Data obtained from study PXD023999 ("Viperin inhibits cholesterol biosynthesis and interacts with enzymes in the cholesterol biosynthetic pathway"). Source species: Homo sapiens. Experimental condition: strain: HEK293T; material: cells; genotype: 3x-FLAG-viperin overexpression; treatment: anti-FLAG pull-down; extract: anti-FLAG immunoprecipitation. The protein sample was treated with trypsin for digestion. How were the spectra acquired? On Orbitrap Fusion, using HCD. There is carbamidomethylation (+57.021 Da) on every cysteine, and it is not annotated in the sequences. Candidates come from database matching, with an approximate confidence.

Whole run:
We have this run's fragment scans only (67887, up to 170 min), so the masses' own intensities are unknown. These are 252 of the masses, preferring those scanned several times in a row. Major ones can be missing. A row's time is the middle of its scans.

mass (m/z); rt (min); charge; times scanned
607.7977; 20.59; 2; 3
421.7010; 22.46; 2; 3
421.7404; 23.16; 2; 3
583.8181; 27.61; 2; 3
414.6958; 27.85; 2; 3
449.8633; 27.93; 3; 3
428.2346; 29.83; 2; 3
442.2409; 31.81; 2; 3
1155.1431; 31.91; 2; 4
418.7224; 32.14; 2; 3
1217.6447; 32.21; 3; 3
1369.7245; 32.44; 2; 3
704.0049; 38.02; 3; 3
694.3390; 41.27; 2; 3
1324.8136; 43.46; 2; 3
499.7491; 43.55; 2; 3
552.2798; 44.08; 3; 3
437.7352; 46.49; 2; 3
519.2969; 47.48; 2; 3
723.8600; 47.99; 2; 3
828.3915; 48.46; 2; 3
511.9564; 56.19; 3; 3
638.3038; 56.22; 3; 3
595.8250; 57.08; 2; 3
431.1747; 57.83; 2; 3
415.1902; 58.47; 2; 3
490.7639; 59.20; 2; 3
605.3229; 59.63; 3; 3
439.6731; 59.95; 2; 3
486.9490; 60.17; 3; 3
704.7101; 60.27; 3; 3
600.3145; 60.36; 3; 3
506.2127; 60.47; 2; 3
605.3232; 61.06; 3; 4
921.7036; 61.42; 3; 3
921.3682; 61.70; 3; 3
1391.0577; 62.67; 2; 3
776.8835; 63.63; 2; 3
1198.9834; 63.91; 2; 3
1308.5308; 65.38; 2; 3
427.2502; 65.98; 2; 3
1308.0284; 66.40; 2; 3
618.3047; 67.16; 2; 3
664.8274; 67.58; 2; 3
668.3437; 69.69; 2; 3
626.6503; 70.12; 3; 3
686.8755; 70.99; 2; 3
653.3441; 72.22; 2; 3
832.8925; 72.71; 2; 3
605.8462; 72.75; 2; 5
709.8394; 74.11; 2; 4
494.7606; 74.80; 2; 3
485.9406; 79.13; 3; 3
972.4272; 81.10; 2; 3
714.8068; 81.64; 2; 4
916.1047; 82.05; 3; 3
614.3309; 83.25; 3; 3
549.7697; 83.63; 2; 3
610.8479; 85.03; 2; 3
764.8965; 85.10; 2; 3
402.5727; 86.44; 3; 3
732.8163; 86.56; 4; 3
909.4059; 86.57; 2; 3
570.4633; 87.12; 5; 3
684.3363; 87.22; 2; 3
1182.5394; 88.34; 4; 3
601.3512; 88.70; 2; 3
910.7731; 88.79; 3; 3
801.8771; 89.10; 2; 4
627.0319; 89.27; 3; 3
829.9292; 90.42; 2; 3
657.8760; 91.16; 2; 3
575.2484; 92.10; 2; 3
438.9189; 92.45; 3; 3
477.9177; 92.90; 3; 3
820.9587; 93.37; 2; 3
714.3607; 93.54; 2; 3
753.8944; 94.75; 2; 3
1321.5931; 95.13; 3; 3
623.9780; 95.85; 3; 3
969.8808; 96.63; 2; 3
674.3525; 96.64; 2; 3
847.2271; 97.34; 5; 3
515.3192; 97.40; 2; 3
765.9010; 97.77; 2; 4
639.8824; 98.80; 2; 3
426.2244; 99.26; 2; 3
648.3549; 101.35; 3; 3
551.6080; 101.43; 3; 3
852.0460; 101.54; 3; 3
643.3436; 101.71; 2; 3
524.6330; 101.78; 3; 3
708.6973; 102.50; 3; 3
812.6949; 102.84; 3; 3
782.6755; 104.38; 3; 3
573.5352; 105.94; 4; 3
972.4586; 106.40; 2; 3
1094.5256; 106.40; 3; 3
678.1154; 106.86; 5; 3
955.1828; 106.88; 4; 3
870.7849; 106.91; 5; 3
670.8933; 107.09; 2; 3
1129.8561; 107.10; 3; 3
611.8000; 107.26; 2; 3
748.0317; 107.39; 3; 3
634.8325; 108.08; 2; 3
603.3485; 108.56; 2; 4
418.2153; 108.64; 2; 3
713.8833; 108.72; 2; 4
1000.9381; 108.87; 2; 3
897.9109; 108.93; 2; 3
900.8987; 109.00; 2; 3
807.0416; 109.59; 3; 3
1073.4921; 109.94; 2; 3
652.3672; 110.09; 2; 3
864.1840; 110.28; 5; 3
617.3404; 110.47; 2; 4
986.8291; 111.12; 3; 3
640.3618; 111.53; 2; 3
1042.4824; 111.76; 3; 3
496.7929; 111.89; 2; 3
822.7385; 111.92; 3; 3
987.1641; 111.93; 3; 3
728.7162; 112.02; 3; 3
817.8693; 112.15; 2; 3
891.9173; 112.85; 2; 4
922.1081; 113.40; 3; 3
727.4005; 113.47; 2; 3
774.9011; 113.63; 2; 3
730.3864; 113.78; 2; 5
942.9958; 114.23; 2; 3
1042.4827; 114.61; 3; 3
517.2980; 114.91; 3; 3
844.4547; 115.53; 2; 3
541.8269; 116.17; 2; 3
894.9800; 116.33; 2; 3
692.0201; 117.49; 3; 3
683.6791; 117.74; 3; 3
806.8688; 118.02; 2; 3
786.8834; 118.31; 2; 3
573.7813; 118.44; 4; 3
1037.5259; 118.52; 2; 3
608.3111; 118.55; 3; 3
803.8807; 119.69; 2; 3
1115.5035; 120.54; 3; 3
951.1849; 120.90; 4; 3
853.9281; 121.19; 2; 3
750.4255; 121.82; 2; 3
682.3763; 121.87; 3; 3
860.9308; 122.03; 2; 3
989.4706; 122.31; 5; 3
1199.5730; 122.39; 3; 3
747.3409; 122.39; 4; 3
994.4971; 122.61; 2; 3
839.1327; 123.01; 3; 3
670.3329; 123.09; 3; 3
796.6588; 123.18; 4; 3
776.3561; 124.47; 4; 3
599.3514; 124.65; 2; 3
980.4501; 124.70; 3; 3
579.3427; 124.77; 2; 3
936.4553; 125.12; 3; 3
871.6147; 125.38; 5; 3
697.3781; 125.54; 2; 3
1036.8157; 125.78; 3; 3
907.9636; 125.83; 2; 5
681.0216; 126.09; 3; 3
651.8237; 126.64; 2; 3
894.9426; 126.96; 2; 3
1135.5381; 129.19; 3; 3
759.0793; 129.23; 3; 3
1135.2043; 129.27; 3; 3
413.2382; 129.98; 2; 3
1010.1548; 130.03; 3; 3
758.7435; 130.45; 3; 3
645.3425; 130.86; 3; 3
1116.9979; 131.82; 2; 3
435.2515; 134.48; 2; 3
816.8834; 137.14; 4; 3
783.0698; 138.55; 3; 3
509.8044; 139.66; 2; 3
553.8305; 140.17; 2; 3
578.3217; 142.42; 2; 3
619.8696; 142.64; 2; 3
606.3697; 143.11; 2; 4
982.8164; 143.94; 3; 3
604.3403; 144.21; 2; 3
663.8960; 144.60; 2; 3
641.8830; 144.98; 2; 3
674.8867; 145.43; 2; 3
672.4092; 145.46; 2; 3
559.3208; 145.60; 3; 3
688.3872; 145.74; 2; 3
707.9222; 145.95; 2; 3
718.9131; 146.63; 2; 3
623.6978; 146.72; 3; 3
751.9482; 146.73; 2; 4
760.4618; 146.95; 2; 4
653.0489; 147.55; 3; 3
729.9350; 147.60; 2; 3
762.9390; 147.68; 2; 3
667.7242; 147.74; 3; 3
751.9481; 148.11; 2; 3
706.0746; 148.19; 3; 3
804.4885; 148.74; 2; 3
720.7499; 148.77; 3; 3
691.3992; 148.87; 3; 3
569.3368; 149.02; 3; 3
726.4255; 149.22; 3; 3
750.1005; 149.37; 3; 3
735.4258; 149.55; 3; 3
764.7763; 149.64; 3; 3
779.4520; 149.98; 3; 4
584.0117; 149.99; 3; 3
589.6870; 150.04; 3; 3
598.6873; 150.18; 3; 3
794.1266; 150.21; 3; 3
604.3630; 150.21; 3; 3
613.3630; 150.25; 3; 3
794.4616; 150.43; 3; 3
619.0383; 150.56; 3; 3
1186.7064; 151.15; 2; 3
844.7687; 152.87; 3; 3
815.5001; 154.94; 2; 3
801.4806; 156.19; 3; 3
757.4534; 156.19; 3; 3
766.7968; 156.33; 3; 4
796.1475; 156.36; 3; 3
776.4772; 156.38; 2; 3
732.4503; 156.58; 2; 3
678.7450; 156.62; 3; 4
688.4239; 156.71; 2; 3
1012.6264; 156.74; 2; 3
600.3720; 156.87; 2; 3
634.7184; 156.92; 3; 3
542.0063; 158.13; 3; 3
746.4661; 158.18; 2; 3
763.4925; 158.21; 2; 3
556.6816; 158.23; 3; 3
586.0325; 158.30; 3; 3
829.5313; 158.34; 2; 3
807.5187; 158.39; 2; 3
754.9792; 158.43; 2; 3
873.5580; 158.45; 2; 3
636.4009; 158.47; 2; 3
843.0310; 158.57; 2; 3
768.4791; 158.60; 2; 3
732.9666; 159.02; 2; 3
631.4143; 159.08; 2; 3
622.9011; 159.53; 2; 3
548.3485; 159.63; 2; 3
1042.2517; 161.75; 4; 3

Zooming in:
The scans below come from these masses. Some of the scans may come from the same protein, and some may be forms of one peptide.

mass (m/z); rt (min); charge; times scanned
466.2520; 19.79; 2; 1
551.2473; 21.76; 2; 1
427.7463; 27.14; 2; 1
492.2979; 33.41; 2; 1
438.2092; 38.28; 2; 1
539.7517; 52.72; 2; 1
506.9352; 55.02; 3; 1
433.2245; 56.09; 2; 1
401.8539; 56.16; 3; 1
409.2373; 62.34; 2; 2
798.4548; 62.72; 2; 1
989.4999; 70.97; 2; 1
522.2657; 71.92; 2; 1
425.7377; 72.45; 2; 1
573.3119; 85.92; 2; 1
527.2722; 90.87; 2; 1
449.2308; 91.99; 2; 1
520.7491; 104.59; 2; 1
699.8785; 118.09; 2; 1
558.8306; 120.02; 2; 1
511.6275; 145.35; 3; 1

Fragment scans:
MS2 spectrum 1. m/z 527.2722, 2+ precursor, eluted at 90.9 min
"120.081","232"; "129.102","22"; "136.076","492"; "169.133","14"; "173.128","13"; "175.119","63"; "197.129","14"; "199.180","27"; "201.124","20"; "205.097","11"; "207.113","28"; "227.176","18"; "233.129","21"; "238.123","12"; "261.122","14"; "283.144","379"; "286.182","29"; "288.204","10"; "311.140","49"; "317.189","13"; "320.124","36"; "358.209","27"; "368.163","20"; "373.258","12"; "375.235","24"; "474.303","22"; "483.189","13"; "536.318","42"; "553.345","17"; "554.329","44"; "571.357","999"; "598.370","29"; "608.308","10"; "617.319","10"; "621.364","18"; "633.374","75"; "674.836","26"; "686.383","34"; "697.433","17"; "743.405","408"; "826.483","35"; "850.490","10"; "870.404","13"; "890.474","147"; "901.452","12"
Annotated peaks: 120.081: imm(F), 136.076: imm(Y), 169.133: int. PV-CO, 173.128: int. SL-CO, 175.119: y1, 197.129: int. PV, 201.124: int. SL, 205.097: int. FG, 283.144: a2, 286.182: y5(2+), 288.204: y2, 311.140: b2, 320.124: int. FGD, 358.209: y3-NH3, 368.163: b3, 375.235: y3, 474.303: y4, 483.189: b4, 553.345: y5-H2O, 554.329: y5-NH3, 571.357: y5, 686.383: y6, 743.405: y7, 890.474: y8
Likeliest peptide: YFGDPVSLR
Certainty: very strong
Alternatives: none
Protein: Dihydroxyacetone phosphate acyltransferase (GNPAT, O15228)

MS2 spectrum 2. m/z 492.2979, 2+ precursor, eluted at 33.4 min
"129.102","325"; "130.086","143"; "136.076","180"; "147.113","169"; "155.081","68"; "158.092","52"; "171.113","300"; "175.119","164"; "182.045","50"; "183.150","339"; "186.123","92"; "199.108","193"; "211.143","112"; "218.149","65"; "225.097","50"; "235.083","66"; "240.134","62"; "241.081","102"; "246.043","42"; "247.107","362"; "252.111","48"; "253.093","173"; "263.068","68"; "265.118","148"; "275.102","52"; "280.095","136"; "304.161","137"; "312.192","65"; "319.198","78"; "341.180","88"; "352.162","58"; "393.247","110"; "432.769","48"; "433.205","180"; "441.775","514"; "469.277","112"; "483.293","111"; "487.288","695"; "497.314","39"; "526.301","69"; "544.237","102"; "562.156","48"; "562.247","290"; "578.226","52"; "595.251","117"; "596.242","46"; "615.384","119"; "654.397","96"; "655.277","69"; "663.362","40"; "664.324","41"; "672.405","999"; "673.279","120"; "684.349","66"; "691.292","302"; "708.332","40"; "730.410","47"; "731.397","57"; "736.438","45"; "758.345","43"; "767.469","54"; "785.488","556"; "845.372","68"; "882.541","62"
Annotated peaks: 129.102: y1-H2O, 130.086: y1-NH3, 147.113: y1, 171.113: a2, 183.150: int. PI-CO, 186.123: int. GK, 199.108: b2, 211.143: int. PI, 218.149: y2, 312.192: b3, 319.198: y3, 341.180: int. PATA, 393.247: y8(2+), 432.769: y9-H2O(2+), 441.775: y9(2+), 469.277: y5-H2O, 483.293: parent-H2O(2+), 487.288: y5, 497.314: b5, 615.384: y6, 654.397: y7-H2O, 672.405: y7, 785.488: y8, 882.541: y9
Likeliest peptide: TPIGKPATAK
Certainty: very strong
Alternatives: none
Protein: Dihydroxyacetone phosphate acyltransferase (GNPAT, O15228)

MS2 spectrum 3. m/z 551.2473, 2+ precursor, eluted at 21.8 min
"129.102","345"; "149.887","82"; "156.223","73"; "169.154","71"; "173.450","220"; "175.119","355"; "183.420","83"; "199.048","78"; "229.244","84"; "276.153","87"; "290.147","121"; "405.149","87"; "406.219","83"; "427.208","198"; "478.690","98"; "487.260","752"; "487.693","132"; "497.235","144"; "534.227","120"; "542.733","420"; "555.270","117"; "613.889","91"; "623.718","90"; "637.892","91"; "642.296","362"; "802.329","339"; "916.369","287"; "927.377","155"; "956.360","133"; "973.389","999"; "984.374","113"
Annotated peaks: 175.119: y1, 290.147: y2, 427.208: y3, 478.690: y8-NH3(2+), 542.733: parent-NH3(2+), 555.270: y4, 642.296: y5, 802.329: y6, 916.369: y7, 927.377: b8, 956.360: y8-NH3, 973.389: y8
Likeliest peptide: KGNCSQHDR
Certainty: very strong
Alternatives: none
Protein: Protein pelota homolog (PELO, Q9BRX2)

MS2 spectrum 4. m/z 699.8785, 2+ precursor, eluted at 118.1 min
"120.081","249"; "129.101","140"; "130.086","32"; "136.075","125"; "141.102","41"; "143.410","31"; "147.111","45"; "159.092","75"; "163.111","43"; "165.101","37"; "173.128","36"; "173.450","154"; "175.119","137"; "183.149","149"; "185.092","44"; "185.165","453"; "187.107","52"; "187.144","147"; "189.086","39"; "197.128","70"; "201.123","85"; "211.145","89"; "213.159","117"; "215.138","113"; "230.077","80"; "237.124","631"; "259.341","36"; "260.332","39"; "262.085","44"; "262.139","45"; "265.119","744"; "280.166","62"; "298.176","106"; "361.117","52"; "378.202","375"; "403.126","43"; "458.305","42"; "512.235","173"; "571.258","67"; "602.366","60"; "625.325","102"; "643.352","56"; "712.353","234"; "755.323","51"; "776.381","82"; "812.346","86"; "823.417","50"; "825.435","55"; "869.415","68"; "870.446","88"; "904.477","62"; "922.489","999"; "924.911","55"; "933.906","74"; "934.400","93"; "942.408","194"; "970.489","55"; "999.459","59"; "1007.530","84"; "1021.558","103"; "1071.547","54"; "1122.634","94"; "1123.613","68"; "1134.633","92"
Annotated peaks: 129.101: y1-H2O, 130.086: y1-NH3, 136.075: imm(Y), 147.111: y1, 173.128: int. IS-CO, 183.149: int. PI-CO, 185.165: int. LV-CO, 197.128: int. VP, 201.123: int. IS, 211.145: int. PI, 213.159: int. LV, 237.124: a2, 262.139: y2, 265.119: b2, 280.166: int. PIS-H2O, 298.176: int. PIS, 378.202: b3, 512.235: y4, 625.325: y5, 712.353: y6, 825.435: y7, 904.477: y8-H2O, 922.489: y8, 1021.558: y9, 1134.633: y10
Likeliest peptide: TYLVPISISYDK
Certainty: very strong
Alternatives: none
Protein: Dihydroxyacetone phosphate acyltransferase (GNPAT, O15228)

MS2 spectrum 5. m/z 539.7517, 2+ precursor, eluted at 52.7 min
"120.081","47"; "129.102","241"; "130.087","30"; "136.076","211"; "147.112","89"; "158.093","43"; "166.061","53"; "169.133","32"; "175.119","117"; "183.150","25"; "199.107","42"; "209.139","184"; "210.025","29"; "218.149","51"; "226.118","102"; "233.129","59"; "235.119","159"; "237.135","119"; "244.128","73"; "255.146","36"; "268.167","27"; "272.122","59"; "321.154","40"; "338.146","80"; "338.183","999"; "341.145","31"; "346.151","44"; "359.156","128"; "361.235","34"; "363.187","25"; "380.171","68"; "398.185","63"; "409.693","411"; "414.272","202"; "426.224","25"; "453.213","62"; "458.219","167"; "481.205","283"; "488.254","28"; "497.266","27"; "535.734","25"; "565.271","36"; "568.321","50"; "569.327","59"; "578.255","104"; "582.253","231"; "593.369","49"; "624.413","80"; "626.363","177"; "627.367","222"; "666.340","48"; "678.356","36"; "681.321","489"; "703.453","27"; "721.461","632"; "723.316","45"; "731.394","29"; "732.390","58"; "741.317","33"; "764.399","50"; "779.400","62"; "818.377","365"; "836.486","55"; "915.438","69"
Annotated peaks: 136.076: imm(Y), 158.093: y1-NH3, 175.119: y1, 209.139: int. HV-CO, 233.129: a2, 235.119: int. PH, 237.135: int. HV, 321.154: y2-NH3, 338.183: y2, 380.171: b3-H2O, 398.185: b3, 409.693: y6(2+), 453.213: y3, 458.219: y7(2+), 481.205: int. HVED, 578.255: int. PHVED, 582.253: y4, 681.321: y5, 723.316: b6-H2O, 741.317: b6, 818.377: y6, 915.438: y7
Likeliest peptide: YPHVEDYR
Certainty: very strong
Alternatives: none
Protein: Proteasome activator complex subunit 3 (PSME3, P61289)
Probably co-isolated: DKDPPIPVAK, charge 2, m/z 540.31; its peaks: 147.112: y1, 218.149: y2, 244.128: b2, 359.156: b3, 414.272: y4, 624.413: y6, 721.461: y7, 836.486: y8

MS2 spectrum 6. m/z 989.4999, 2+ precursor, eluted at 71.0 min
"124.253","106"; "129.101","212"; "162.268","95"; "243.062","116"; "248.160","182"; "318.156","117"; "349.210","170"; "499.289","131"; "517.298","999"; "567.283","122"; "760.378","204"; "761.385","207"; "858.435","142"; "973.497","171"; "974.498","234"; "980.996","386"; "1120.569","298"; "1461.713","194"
Annotated peaks: 129.101: y1-H2O, 248.160: y2, 349.210: y3, 499.289: y5-H2O, 517.298: y5, 567.283: b5-NH3, 760.378: y7, 761.385: y7 isotope, 973.497: y9, 974.498: y9 isotope, 1120.569: y10
Likeliest peptide: KINNNCIFNVNEPATTK picked at isotope +1
Certainty: strong
Alternatives: none
Protein: Dihydroxyacetone phosphate acyltransferase (GNPAT, O15228)

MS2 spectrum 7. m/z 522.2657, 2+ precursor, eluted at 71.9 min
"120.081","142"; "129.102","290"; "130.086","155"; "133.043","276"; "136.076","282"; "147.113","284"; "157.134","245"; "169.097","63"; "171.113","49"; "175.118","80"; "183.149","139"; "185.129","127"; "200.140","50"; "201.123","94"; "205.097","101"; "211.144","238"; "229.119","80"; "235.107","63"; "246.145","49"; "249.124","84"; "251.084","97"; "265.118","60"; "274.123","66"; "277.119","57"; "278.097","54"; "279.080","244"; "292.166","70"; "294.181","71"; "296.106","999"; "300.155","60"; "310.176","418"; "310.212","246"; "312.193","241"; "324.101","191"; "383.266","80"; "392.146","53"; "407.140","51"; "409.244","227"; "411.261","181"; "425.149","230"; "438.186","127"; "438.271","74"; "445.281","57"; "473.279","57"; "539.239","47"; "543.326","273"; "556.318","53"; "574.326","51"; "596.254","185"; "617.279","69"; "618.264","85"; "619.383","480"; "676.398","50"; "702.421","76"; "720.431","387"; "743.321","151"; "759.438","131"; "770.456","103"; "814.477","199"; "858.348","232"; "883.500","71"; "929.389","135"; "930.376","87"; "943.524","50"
Annotated peaks: 129.102: y1-H2O, 130.086: y1-NH3, 133.043: a1, 136.076: imm(Y), 147.113: y1, 183.149: int. PL-CO, 211.144: int. PL, 265.118: int. YT, 292.166: y2-H2O, 294.181: int. TPL-H2O, 296.106: a2, 310.176: y2, 310.212: int. PLV, 312.193: int. TPL, 324.101: b2, 407.140: b3-H2O, 409.244: y3, 411.261: int. TPLV, 425.149: b3, 473.279: int. PLVY, 617.279: b5-H2O, 619.383: y5, 702.421: y6-H2O, 720.431: y6, 883.500: y7
Likeliest peptide: CYTPLVYK
Certainty: very strong
Alternatives: none
Protein: Dihydroxyacetone phosphate acyltransferase (GNPAT, O15228)
Probably co-isolated: LADFGTCMK, charge 2, m/z 521.74; its peaks: 185.129: b2, 300.155: b3, 438.186: y3, 596.254: y5, 743.321: y6, 858.348: y7, 929.389: y8

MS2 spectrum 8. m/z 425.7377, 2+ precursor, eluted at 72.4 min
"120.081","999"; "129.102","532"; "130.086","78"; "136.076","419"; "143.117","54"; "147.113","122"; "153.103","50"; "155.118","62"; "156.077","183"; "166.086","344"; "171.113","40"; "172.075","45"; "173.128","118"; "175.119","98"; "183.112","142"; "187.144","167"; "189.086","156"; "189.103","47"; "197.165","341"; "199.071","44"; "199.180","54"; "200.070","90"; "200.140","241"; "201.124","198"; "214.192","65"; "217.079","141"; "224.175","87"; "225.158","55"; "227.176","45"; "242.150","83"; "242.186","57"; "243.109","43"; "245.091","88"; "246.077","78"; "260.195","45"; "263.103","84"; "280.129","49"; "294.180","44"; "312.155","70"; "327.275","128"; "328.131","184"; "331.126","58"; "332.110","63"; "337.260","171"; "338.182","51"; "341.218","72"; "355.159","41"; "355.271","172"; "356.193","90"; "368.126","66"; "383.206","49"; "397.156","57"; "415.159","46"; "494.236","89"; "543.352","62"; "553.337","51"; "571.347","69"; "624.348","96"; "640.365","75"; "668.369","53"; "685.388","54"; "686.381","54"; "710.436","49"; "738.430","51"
Annotated peaks: 120.081: imm(F), 166.086: y1, 214.192: a2, 224.175: b2-H2O, 225.158: b2-NH3, 242.186: b2, 263.103: y2-NH3, 280.129: y2, 327.275: a3, 331.126: int. SEN, 337.260: b3-H2O, 355.271: b3, 543.352: a5, 553.337: b5-H2O, 571.347: b5, 685.388: b6
Likeliest peptide: KILSENF
Certainty: strong
Alternatives: none
Protein: Dihydroxyacetone phosphate acyltransferase (GNPAT, O15228)

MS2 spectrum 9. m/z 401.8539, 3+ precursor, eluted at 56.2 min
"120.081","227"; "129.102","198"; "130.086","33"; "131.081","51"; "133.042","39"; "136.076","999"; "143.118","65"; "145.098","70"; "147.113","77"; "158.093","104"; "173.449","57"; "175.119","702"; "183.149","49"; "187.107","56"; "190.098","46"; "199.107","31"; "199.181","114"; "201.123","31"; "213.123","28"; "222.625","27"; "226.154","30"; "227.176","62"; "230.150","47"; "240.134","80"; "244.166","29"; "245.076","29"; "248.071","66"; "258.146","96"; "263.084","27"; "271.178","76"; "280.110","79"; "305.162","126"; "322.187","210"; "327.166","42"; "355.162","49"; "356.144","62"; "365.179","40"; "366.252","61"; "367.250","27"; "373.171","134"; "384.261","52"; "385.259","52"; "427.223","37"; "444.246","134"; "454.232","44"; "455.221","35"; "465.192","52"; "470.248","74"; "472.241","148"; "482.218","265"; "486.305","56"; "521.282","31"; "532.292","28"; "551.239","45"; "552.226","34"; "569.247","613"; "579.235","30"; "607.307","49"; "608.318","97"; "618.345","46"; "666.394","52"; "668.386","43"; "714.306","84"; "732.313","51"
Annotated peaks: 120.081: imm(F), 133.042: imm(C(cam)), 136.076: imm(Y), 158.093: y1-NH3, 175.119: y1, 230.150: a2, 240.134: b2-H2O, 245.076: int. ED, 248.071: int. SC, 258.146: b2, 305.162: y2-NH3, 322.187: y2, 355.162: b3-H2O, 356.144: b3-NH3, 373.171: b3, 444.246: a4, 454.232: b4-H2O, 465.192: y3-NH3, 472.241: b4, 482.218: y3, 551.239: y4-H2O, 552.226: y4-NH3, 569.247: y4, 714.306: y5-H2O, 732.313: y5
Likeliest peptide: KEDVYSCFR
Certainty: very strong
Alternatives: none
Protein: Dihydroxyacetone phosphate acyltransferase (GNPAT, O15228)

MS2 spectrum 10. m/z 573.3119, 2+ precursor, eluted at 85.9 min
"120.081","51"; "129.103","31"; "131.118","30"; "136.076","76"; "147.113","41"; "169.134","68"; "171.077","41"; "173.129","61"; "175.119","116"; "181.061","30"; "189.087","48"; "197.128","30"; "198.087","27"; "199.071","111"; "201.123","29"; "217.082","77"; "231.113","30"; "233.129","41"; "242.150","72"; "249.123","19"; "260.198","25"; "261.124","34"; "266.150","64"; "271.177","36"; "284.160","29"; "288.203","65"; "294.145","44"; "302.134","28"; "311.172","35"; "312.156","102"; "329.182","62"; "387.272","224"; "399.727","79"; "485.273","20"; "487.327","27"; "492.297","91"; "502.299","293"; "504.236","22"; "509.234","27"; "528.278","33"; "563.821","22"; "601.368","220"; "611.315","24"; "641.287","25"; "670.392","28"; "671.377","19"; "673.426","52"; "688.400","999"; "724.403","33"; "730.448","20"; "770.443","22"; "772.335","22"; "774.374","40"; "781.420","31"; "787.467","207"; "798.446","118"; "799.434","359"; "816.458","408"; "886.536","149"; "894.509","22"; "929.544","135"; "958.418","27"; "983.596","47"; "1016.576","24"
Annotated peaks: 173.129: int. SL-CO, 175.119: y1, 189.087: a2, 199.071: b2-H2O, 201.123: int. SL, 217.082: b2, 242.150: int. LQ, 271.177: y2-NH3, 288.203: y2, 302.134: int. SVD, 311.172: int. SLQ-H2O, 312.156: b3-H2O, 329.182: int. SLQ, 387.272: y3, 399.727: y7-H2O(2+), 485.273: y4-NH3, 502.299: y4, 601.368: y5, 670.392: y6-H2O, 671.377: y6-NH3, 688.400: y6, 798.446: y7-H2O, 799.434: y7-NH3, 816.458: y7, 929.544: y8, 1016.576: y9
Likeliest peptide: ESLQSVDVLR
Certainty: very strong
Alternatives: none
Protein: Dihydroxyacetone phosphate acyltransferase (GNPAT, O15228)
Probably co-isolated: YPVNSVNILK, charge 2, m/z 573.83; its peaks: 147.113: y1, 260.198: y2, 261.124: b2, 487.327: y4, 673.426: y6, 774.374: b7, 787.467: y7, 886.536: y8, 983.596: y9

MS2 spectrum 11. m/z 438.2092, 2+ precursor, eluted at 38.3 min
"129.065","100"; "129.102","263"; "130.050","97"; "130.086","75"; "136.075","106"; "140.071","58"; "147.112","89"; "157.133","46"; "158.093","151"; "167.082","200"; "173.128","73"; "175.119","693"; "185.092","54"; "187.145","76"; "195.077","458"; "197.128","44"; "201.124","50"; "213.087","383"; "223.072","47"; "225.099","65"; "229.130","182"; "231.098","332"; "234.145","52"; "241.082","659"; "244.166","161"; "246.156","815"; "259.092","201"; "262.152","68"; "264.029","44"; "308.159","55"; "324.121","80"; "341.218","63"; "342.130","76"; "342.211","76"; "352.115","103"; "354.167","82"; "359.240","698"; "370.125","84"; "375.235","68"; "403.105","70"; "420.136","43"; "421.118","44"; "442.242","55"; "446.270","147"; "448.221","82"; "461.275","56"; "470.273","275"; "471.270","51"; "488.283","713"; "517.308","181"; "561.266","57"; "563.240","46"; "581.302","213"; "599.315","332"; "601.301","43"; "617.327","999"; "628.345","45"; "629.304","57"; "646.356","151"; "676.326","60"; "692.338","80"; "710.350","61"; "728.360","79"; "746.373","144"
Annotated peaks: 158.093: y1-NH3, 175.119: y1, 229.130: y2-NH3, 231.098: a2, 241.082: b2-H2O, 246.156: y2, 259.092: b2, 342.211: y3-NH3, 359.240: y3, 370.125: b3-H2O, 470.273: y4-H2O, 488.283: y4, 599.315: y5-H2O, 617.327: y5, 728.360: y6-H2O, 746.373: y6
Likeliest peptide: EEEELAR
Certainty: very strong
Alternatives: none
Protein: GRB10-interacting GYF protein 2 (GIGYF2, Q6Y7W6) (or a close relative)

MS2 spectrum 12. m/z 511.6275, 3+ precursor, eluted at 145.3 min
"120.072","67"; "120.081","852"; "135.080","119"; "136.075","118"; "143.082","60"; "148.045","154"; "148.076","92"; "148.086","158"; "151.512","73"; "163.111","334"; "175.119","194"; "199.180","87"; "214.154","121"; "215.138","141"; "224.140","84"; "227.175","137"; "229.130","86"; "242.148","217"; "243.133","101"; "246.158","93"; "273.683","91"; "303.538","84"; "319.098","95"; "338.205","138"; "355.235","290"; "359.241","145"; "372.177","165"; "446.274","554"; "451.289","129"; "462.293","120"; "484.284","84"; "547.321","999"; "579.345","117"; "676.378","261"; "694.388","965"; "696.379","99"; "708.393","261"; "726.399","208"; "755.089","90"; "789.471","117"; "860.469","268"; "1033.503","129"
Annotated peaks: 120.081: imm(F), 175.119: y1, 199.180: int. LI-CO, 214.154: a2, 215.138: int. LE-CO, 224.140: b2-H2O, 227.175: int. LI, 229.130: y2-NH3, 242.148: b2, 243.133: int. LE, 246.158: y2, 338.205: b3-NH3, 355.235: b3, 359.241: y3, 372.177: int. LEE, 446.274: y4, 451.289: b4-NH3, 547.321: y5, 579.345: b5-H2O, 676.378: y6-H2O, 694.388: y6, 708.393: b6-H2O, 726.399: b6, 789.471: y7-H2O
Likeliest peptide: QLILEEIFTSLAR
Certainty: very strong
Alternatives: none
Protein: Nipped-B-like protein (NIPBL, Q6KC79)

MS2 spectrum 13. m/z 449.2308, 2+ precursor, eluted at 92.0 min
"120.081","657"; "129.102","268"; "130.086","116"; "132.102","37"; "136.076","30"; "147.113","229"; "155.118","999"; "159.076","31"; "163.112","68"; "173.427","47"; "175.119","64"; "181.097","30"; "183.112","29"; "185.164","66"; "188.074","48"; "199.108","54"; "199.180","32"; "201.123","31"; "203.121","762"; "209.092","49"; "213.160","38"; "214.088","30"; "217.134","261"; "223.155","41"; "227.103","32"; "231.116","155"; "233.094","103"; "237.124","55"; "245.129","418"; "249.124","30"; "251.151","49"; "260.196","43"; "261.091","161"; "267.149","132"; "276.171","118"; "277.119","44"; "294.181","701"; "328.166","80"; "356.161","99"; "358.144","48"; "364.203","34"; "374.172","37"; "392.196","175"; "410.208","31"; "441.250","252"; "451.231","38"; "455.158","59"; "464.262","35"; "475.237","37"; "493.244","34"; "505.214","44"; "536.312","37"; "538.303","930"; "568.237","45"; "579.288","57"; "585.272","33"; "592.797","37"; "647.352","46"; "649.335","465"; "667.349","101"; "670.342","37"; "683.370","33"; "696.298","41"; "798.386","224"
Annotated peaks: 120.081: imm(F), 129.102: y1-H2O, 130.086: y1-NH3, 147.113: y1, 199.108: int. EP-CO, 203.121: a2, 209.092: int. EP-H2O, 217.134: int. PF-CO, 227.103: int. EP, 231.116: b2, 233.094: int. ME-CO, 245.129: int. PF, 261.091: int. ME, 276.171: y2-H2O, 294.181: y2, 356.161: int. EPF-H2O, 358.144: int. MEP, 374.172: int. EPF, 392.196: int. PFF, 441.250: y3, 505.214: int. MEPF, 538.303: y4, 649.335: y5-H2O, 667.349: y5, 798.386: y6
Likeliest peptide: VMEPFFK
Certainty: very strong
Alternatives: none
Protein: Dihydroxyacetone phosphate acyltransferase (GNPAT, O15228)

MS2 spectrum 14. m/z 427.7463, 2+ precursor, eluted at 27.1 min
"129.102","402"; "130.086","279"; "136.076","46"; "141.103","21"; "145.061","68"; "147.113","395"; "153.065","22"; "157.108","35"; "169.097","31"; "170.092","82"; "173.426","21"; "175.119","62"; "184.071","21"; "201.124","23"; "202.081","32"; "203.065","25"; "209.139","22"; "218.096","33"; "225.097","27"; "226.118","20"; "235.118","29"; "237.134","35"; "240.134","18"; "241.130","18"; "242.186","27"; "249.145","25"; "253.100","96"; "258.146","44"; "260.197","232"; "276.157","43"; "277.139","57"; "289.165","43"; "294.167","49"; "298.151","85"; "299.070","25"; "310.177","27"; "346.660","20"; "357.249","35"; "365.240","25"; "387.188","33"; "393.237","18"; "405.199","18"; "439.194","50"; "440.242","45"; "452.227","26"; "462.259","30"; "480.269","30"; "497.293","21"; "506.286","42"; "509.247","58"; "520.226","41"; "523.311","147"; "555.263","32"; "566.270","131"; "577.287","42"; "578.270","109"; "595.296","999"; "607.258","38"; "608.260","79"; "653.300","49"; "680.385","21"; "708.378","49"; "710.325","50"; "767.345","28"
Annotated peaks: 129.102: y1-H2O, 130.086: y1-NH3, 147.113: y1, 203.065: int. SD, 209.139: int. HV-CO, 237.134: int. HV, 242.186: y2-H2O, 260.197: y2, 276.157: b2-H2O, 277.139: b2-NH3, 294.167: b2, 298.151: b5(2+), 365.240: a3, 393.237: b3, 439.194: int. HVSD, 462.259: y4, 480.269: b4, 577.287: b5-H2O, 578.270: b5-NH3, 595.296: b5, 680.385: a6, 708.378: b6
Likeliest peptide: RHVSDLK
Certainty: very strong
Alternatives: none
Protein: Dihydroxyacetone phosphate acyltransferase (GNPAT, O15228)

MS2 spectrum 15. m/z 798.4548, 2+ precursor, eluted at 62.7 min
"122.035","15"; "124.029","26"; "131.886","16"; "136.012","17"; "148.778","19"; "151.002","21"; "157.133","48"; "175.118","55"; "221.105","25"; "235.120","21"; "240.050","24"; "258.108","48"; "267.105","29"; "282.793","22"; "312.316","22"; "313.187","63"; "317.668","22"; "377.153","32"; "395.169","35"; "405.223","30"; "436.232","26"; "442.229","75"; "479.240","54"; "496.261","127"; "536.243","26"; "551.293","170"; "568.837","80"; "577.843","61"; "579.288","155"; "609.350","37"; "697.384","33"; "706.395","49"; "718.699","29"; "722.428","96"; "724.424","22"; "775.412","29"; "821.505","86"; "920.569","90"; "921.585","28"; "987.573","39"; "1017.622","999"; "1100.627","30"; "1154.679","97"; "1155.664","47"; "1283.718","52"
Annotated peaks: 157.133: a2, 175.118: y1, 235.120: int. HP, 258.108: int. QE, 313.187: b3, 395.169: int. QEH, 442.229: b4, 479.240: y4-NH3, 496.261: y4, 551.293: a5, 568.837: y10-H2O(2+), 577.843: y10(2+), 579.288: b5, 609.350: y5, 697.384: y12-H2O(2+), 706.395: y12(2+), 722.428: y6, 775.412: b7, 821.505: y7, 920.569: y8, 987.573: b9, 1017.622: y9, 1100.627: b10, 1154.679: y10, 1283.718: y11
Likeliest peptide: AIQEHPVVLLPSHR
Certainty: very strong
Alternatives: none
Protein: Dihydroxyacetone phosphate acyltransferase (GNPAT, O15228)

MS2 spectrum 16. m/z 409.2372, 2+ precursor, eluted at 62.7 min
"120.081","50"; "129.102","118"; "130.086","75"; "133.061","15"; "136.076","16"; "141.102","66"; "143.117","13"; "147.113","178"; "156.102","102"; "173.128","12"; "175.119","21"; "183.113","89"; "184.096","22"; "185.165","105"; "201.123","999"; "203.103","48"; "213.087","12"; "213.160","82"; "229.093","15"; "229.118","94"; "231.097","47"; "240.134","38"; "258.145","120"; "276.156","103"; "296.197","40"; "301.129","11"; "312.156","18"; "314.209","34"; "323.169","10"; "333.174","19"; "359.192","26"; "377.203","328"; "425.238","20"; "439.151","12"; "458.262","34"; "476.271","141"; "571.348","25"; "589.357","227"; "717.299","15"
Annotated peaks: 129.102: y1-H2O, 130.086: y1-NH3, 147.113: y1, 185.165: int. LV-CO, 201.123: a2, 203.103: int. TE-CO, 213.087: int. TE-H2O, 213.160: int. LV, 229.118: b2, 231.097: int. TE, 258.145: y2-H2O, 276.156: y2, 314.209: a3, 359.192: y3-H2O, 377.203: y3, 458.262: y4-H2O, 476.271: y4, 571.348: y5-H2O, 589.357: y5
Likeliest peptide: DILVTEK
Certainty: very strong
Alternatives: none
Protein: Dihydroxyacetone phosphate acyltransferase (GNPAT, O15228)

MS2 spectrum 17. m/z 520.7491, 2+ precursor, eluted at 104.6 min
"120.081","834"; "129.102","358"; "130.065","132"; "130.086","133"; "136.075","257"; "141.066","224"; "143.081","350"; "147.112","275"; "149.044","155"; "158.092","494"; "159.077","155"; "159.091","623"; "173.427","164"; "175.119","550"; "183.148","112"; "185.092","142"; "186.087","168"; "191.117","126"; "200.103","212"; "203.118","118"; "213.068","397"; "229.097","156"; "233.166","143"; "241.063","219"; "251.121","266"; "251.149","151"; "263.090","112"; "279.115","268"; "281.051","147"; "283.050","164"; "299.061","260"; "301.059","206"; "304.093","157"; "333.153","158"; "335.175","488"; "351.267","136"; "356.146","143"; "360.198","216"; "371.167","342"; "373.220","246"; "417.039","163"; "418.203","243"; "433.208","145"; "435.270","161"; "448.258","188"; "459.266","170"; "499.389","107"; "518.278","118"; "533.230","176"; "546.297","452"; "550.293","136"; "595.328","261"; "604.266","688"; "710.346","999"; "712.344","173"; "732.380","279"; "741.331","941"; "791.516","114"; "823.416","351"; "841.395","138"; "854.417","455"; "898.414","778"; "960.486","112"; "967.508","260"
Annotated peaks: 120.081: imm(F), 129.102: y1-H2O, 130.086: y1-NH3, 143.081: b2, 147.112: y1, 200.103: b3, 304.093: int. GMD, 335.175: y3, 433.208: int. DFLG, 448.258: y4, 595.328: y5, 710.346: y6, 841.395: y7, 898.414: y8
Likeliest peptide: AAGMDFLGMK
Certainty: very strong
Alternatives: none
Protein: Dihydroxyacetone phosphate acyltransferase (GNPAT, O15228)

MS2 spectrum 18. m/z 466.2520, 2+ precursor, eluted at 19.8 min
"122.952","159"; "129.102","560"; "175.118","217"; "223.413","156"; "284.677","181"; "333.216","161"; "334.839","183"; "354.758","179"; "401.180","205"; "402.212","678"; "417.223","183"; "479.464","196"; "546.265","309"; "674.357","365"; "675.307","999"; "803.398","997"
Annotated peaks: 175.118: y1, 417.223: y3, 546.265: y4, 675.307: y5, 803.398: y6
Likeliest peptide: KKEEQNR
Certainty: very strong
Alternatives: none
Protein: KH domain-containing RNA-binding protein QKI (QKI, Q96PU8)

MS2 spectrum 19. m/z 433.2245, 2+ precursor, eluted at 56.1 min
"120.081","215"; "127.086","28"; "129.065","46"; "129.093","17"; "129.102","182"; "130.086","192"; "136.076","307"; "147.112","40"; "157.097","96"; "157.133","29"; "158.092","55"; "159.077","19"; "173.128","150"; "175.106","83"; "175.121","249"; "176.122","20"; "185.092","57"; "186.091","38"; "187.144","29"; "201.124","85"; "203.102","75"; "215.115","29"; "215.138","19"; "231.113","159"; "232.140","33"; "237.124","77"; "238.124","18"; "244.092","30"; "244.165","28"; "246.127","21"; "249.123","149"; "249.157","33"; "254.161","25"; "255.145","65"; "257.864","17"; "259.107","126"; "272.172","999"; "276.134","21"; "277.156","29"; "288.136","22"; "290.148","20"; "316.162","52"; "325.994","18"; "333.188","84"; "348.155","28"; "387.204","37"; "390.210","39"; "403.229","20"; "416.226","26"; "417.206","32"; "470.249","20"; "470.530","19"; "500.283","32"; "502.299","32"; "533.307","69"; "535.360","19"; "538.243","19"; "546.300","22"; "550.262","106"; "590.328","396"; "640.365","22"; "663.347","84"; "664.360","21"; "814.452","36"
Annotated peaks: 136.076: imm(Y), 158.092: y1-NH3, 175.106: a2, 175.121: y1, 185.092: b2-H2O, 203.102: b2, 254.161: y2-H2O, 255.145: y2-NH3, 272.172: y2, 277.156: int. YL, 348.155: b3-H2O, 387.204: y3, 500.283: y4, 663.347: y5
Likeliest peptide: TTYLDPR
Certainty: strong
Alternatives: TTYIDPR - very weak
The I/L forms fit the peaks equally well.
Protein: WW domain-containing oxidoreductase (WWOX, Q9NZC7) (or a close relative)

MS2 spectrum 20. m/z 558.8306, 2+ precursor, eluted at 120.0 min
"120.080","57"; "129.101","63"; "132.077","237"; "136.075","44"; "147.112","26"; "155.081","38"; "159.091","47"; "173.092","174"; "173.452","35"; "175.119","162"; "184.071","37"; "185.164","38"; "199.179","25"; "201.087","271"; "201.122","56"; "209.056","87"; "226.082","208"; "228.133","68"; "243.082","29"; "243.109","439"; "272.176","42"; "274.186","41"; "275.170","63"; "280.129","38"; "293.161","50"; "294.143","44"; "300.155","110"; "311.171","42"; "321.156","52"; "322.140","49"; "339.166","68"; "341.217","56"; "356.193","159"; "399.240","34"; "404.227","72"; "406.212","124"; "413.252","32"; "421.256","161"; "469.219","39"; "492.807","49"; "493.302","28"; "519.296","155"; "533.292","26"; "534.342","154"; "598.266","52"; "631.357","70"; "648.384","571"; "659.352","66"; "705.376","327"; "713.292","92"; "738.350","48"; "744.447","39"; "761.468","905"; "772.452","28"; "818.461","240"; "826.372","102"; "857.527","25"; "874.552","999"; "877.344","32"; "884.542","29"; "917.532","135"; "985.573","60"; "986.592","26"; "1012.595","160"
Annotated peaks: 120.080: imm(F), 175.119: y1, 226.082: b2-NH3, 228.133: int. LN, 243.109: b2, 274.186: y2, 339.166: b3-NH3, 341.217: int. LLN, 356.193: b3, 404.227: y3-NH3, 421.256: y3, 534.342: y4, 631.357: y5-NH3, 648.384: y5, 744.447: y6-NH3, 761.468: y6, 857.527: y7-NH3, 874.552: y7
Likeliest peptide: NQLLNIFVR
Certainty: very strong
Alternatives: none
Protein: Dihydroxyacetone phosphate acyltransferase (GNPAT, O15228)

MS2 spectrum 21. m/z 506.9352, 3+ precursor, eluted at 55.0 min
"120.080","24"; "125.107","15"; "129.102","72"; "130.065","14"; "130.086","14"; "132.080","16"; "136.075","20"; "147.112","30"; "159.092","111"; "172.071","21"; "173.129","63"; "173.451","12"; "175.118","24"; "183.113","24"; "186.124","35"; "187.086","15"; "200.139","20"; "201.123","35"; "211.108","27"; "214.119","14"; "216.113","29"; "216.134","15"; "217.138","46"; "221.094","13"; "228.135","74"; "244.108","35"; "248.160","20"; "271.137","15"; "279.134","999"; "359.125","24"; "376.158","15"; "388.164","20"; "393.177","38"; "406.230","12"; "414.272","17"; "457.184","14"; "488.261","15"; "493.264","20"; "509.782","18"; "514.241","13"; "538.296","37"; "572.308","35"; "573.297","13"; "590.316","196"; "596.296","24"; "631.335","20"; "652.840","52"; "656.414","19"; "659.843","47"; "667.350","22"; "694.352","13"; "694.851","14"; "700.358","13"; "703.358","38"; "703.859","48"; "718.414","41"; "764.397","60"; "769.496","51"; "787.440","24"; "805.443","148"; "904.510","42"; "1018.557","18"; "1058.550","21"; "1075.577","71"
Annotated peaks: 129.102: y1-H2O, 130.086: y1-NH3, 147.112: y1, 159.092: imm(W), 173.129: a2, 183.113: b2-H2O, 201.123: b2, 248.160: y2, 388.164: int. SGWG, 406.230: y4, 493.264: y5, 509.782: y10(2+), 538.296: y11(2+), 572.308: y6-H2O, 573.297: y6-NH3, 590.316: y6, 631.335: y12(2+), 659.843: y13(2+), 694.352: y14-H2O(2+), 694.851: y14-NH3(2+), 703.358: y14(2+), 703.859: y14(2+) isotope, 718.414: y7, 787.440: y8-H2O, 805.443: y8, 904.510: y9, 1018.557: y10, 1058.550: y11-NH3, 1075.577: y11
Likeliest peptide: LSGWGNVSKPSGTTK
Certainty: very strong
Alternatives: none
Protein: GRB10-interacting GYF protein 2 (GIGYF2, Q6Y7W6)

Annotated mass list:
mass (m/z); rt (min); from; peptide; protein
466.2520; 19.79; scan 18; KKEEQNR; QKI
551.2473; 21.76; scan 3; KGNCSQHDR; PELO
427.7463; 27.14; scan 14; RHVSDLK; GNPAT
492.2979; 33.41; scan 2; TPIGKPATAK; GNPAT
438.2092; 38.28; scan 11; EEEELAR; GIGYF2 (or a close relative)
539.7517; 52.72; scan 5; YPHVEDYR; PSME3
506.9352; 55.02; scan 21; LSGWGNVSKPSGTTK; GIGYF2
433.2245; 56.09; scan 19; TTYLDPR; WWOX (or a close relative)
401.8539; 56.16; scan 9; KEDVYSCFR; GNPAT
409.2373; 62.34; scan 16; DILVTEK; GNPAT
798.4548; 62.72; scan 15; AIQEHPVVLLPSHR; GNPAT
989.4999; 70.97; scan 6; KINNNCIFNVNEPATTK picked at isotope +1; GNPAT
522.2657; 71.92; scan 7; CYTPLVYK; GNPAT
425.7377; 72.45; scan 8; KILSENF; GNPAT
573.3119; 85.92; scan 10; ESLQSVDVLR; GNPAT
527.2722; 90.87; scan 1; YFGDPVSLR; GNPAT
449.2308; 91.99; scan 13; VMEPFFK; GNPAT
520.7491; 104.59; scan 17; AAGMDFLGMK; GNPAT
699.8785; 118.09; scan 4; TYLVPISISYDK; GNPAT
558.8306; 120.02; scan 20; NQLLNIFVR; GNPAT
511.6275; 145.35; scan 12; QLILEEIFTSLAR; NIPBL

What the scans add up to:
- Scans 1, 2, 4, 6, 7, 8, 9, 10, 13, 14, 15, 16, 17 and 20: 14 peptides of Dihydroxyacetone phosphate acyltransferase (GNPAT, O15228). These scans cover residues 43-49, 54-61, 91-100, 150-163, 186-195, 263-269, 275-286, 315-321, 327-335, 483-491, 507-515, 555-561, 645-661 and 670-679 of its 680 residues.
- Scans 11 and 21: 2 peptides of GRB10-interacting GYF protein 2 (GIGYF2, Q6Y7W6). These scans cover residues 781-787 and 986-1000 of its 1299 residues. 1 of the peptides could also come from a close relative.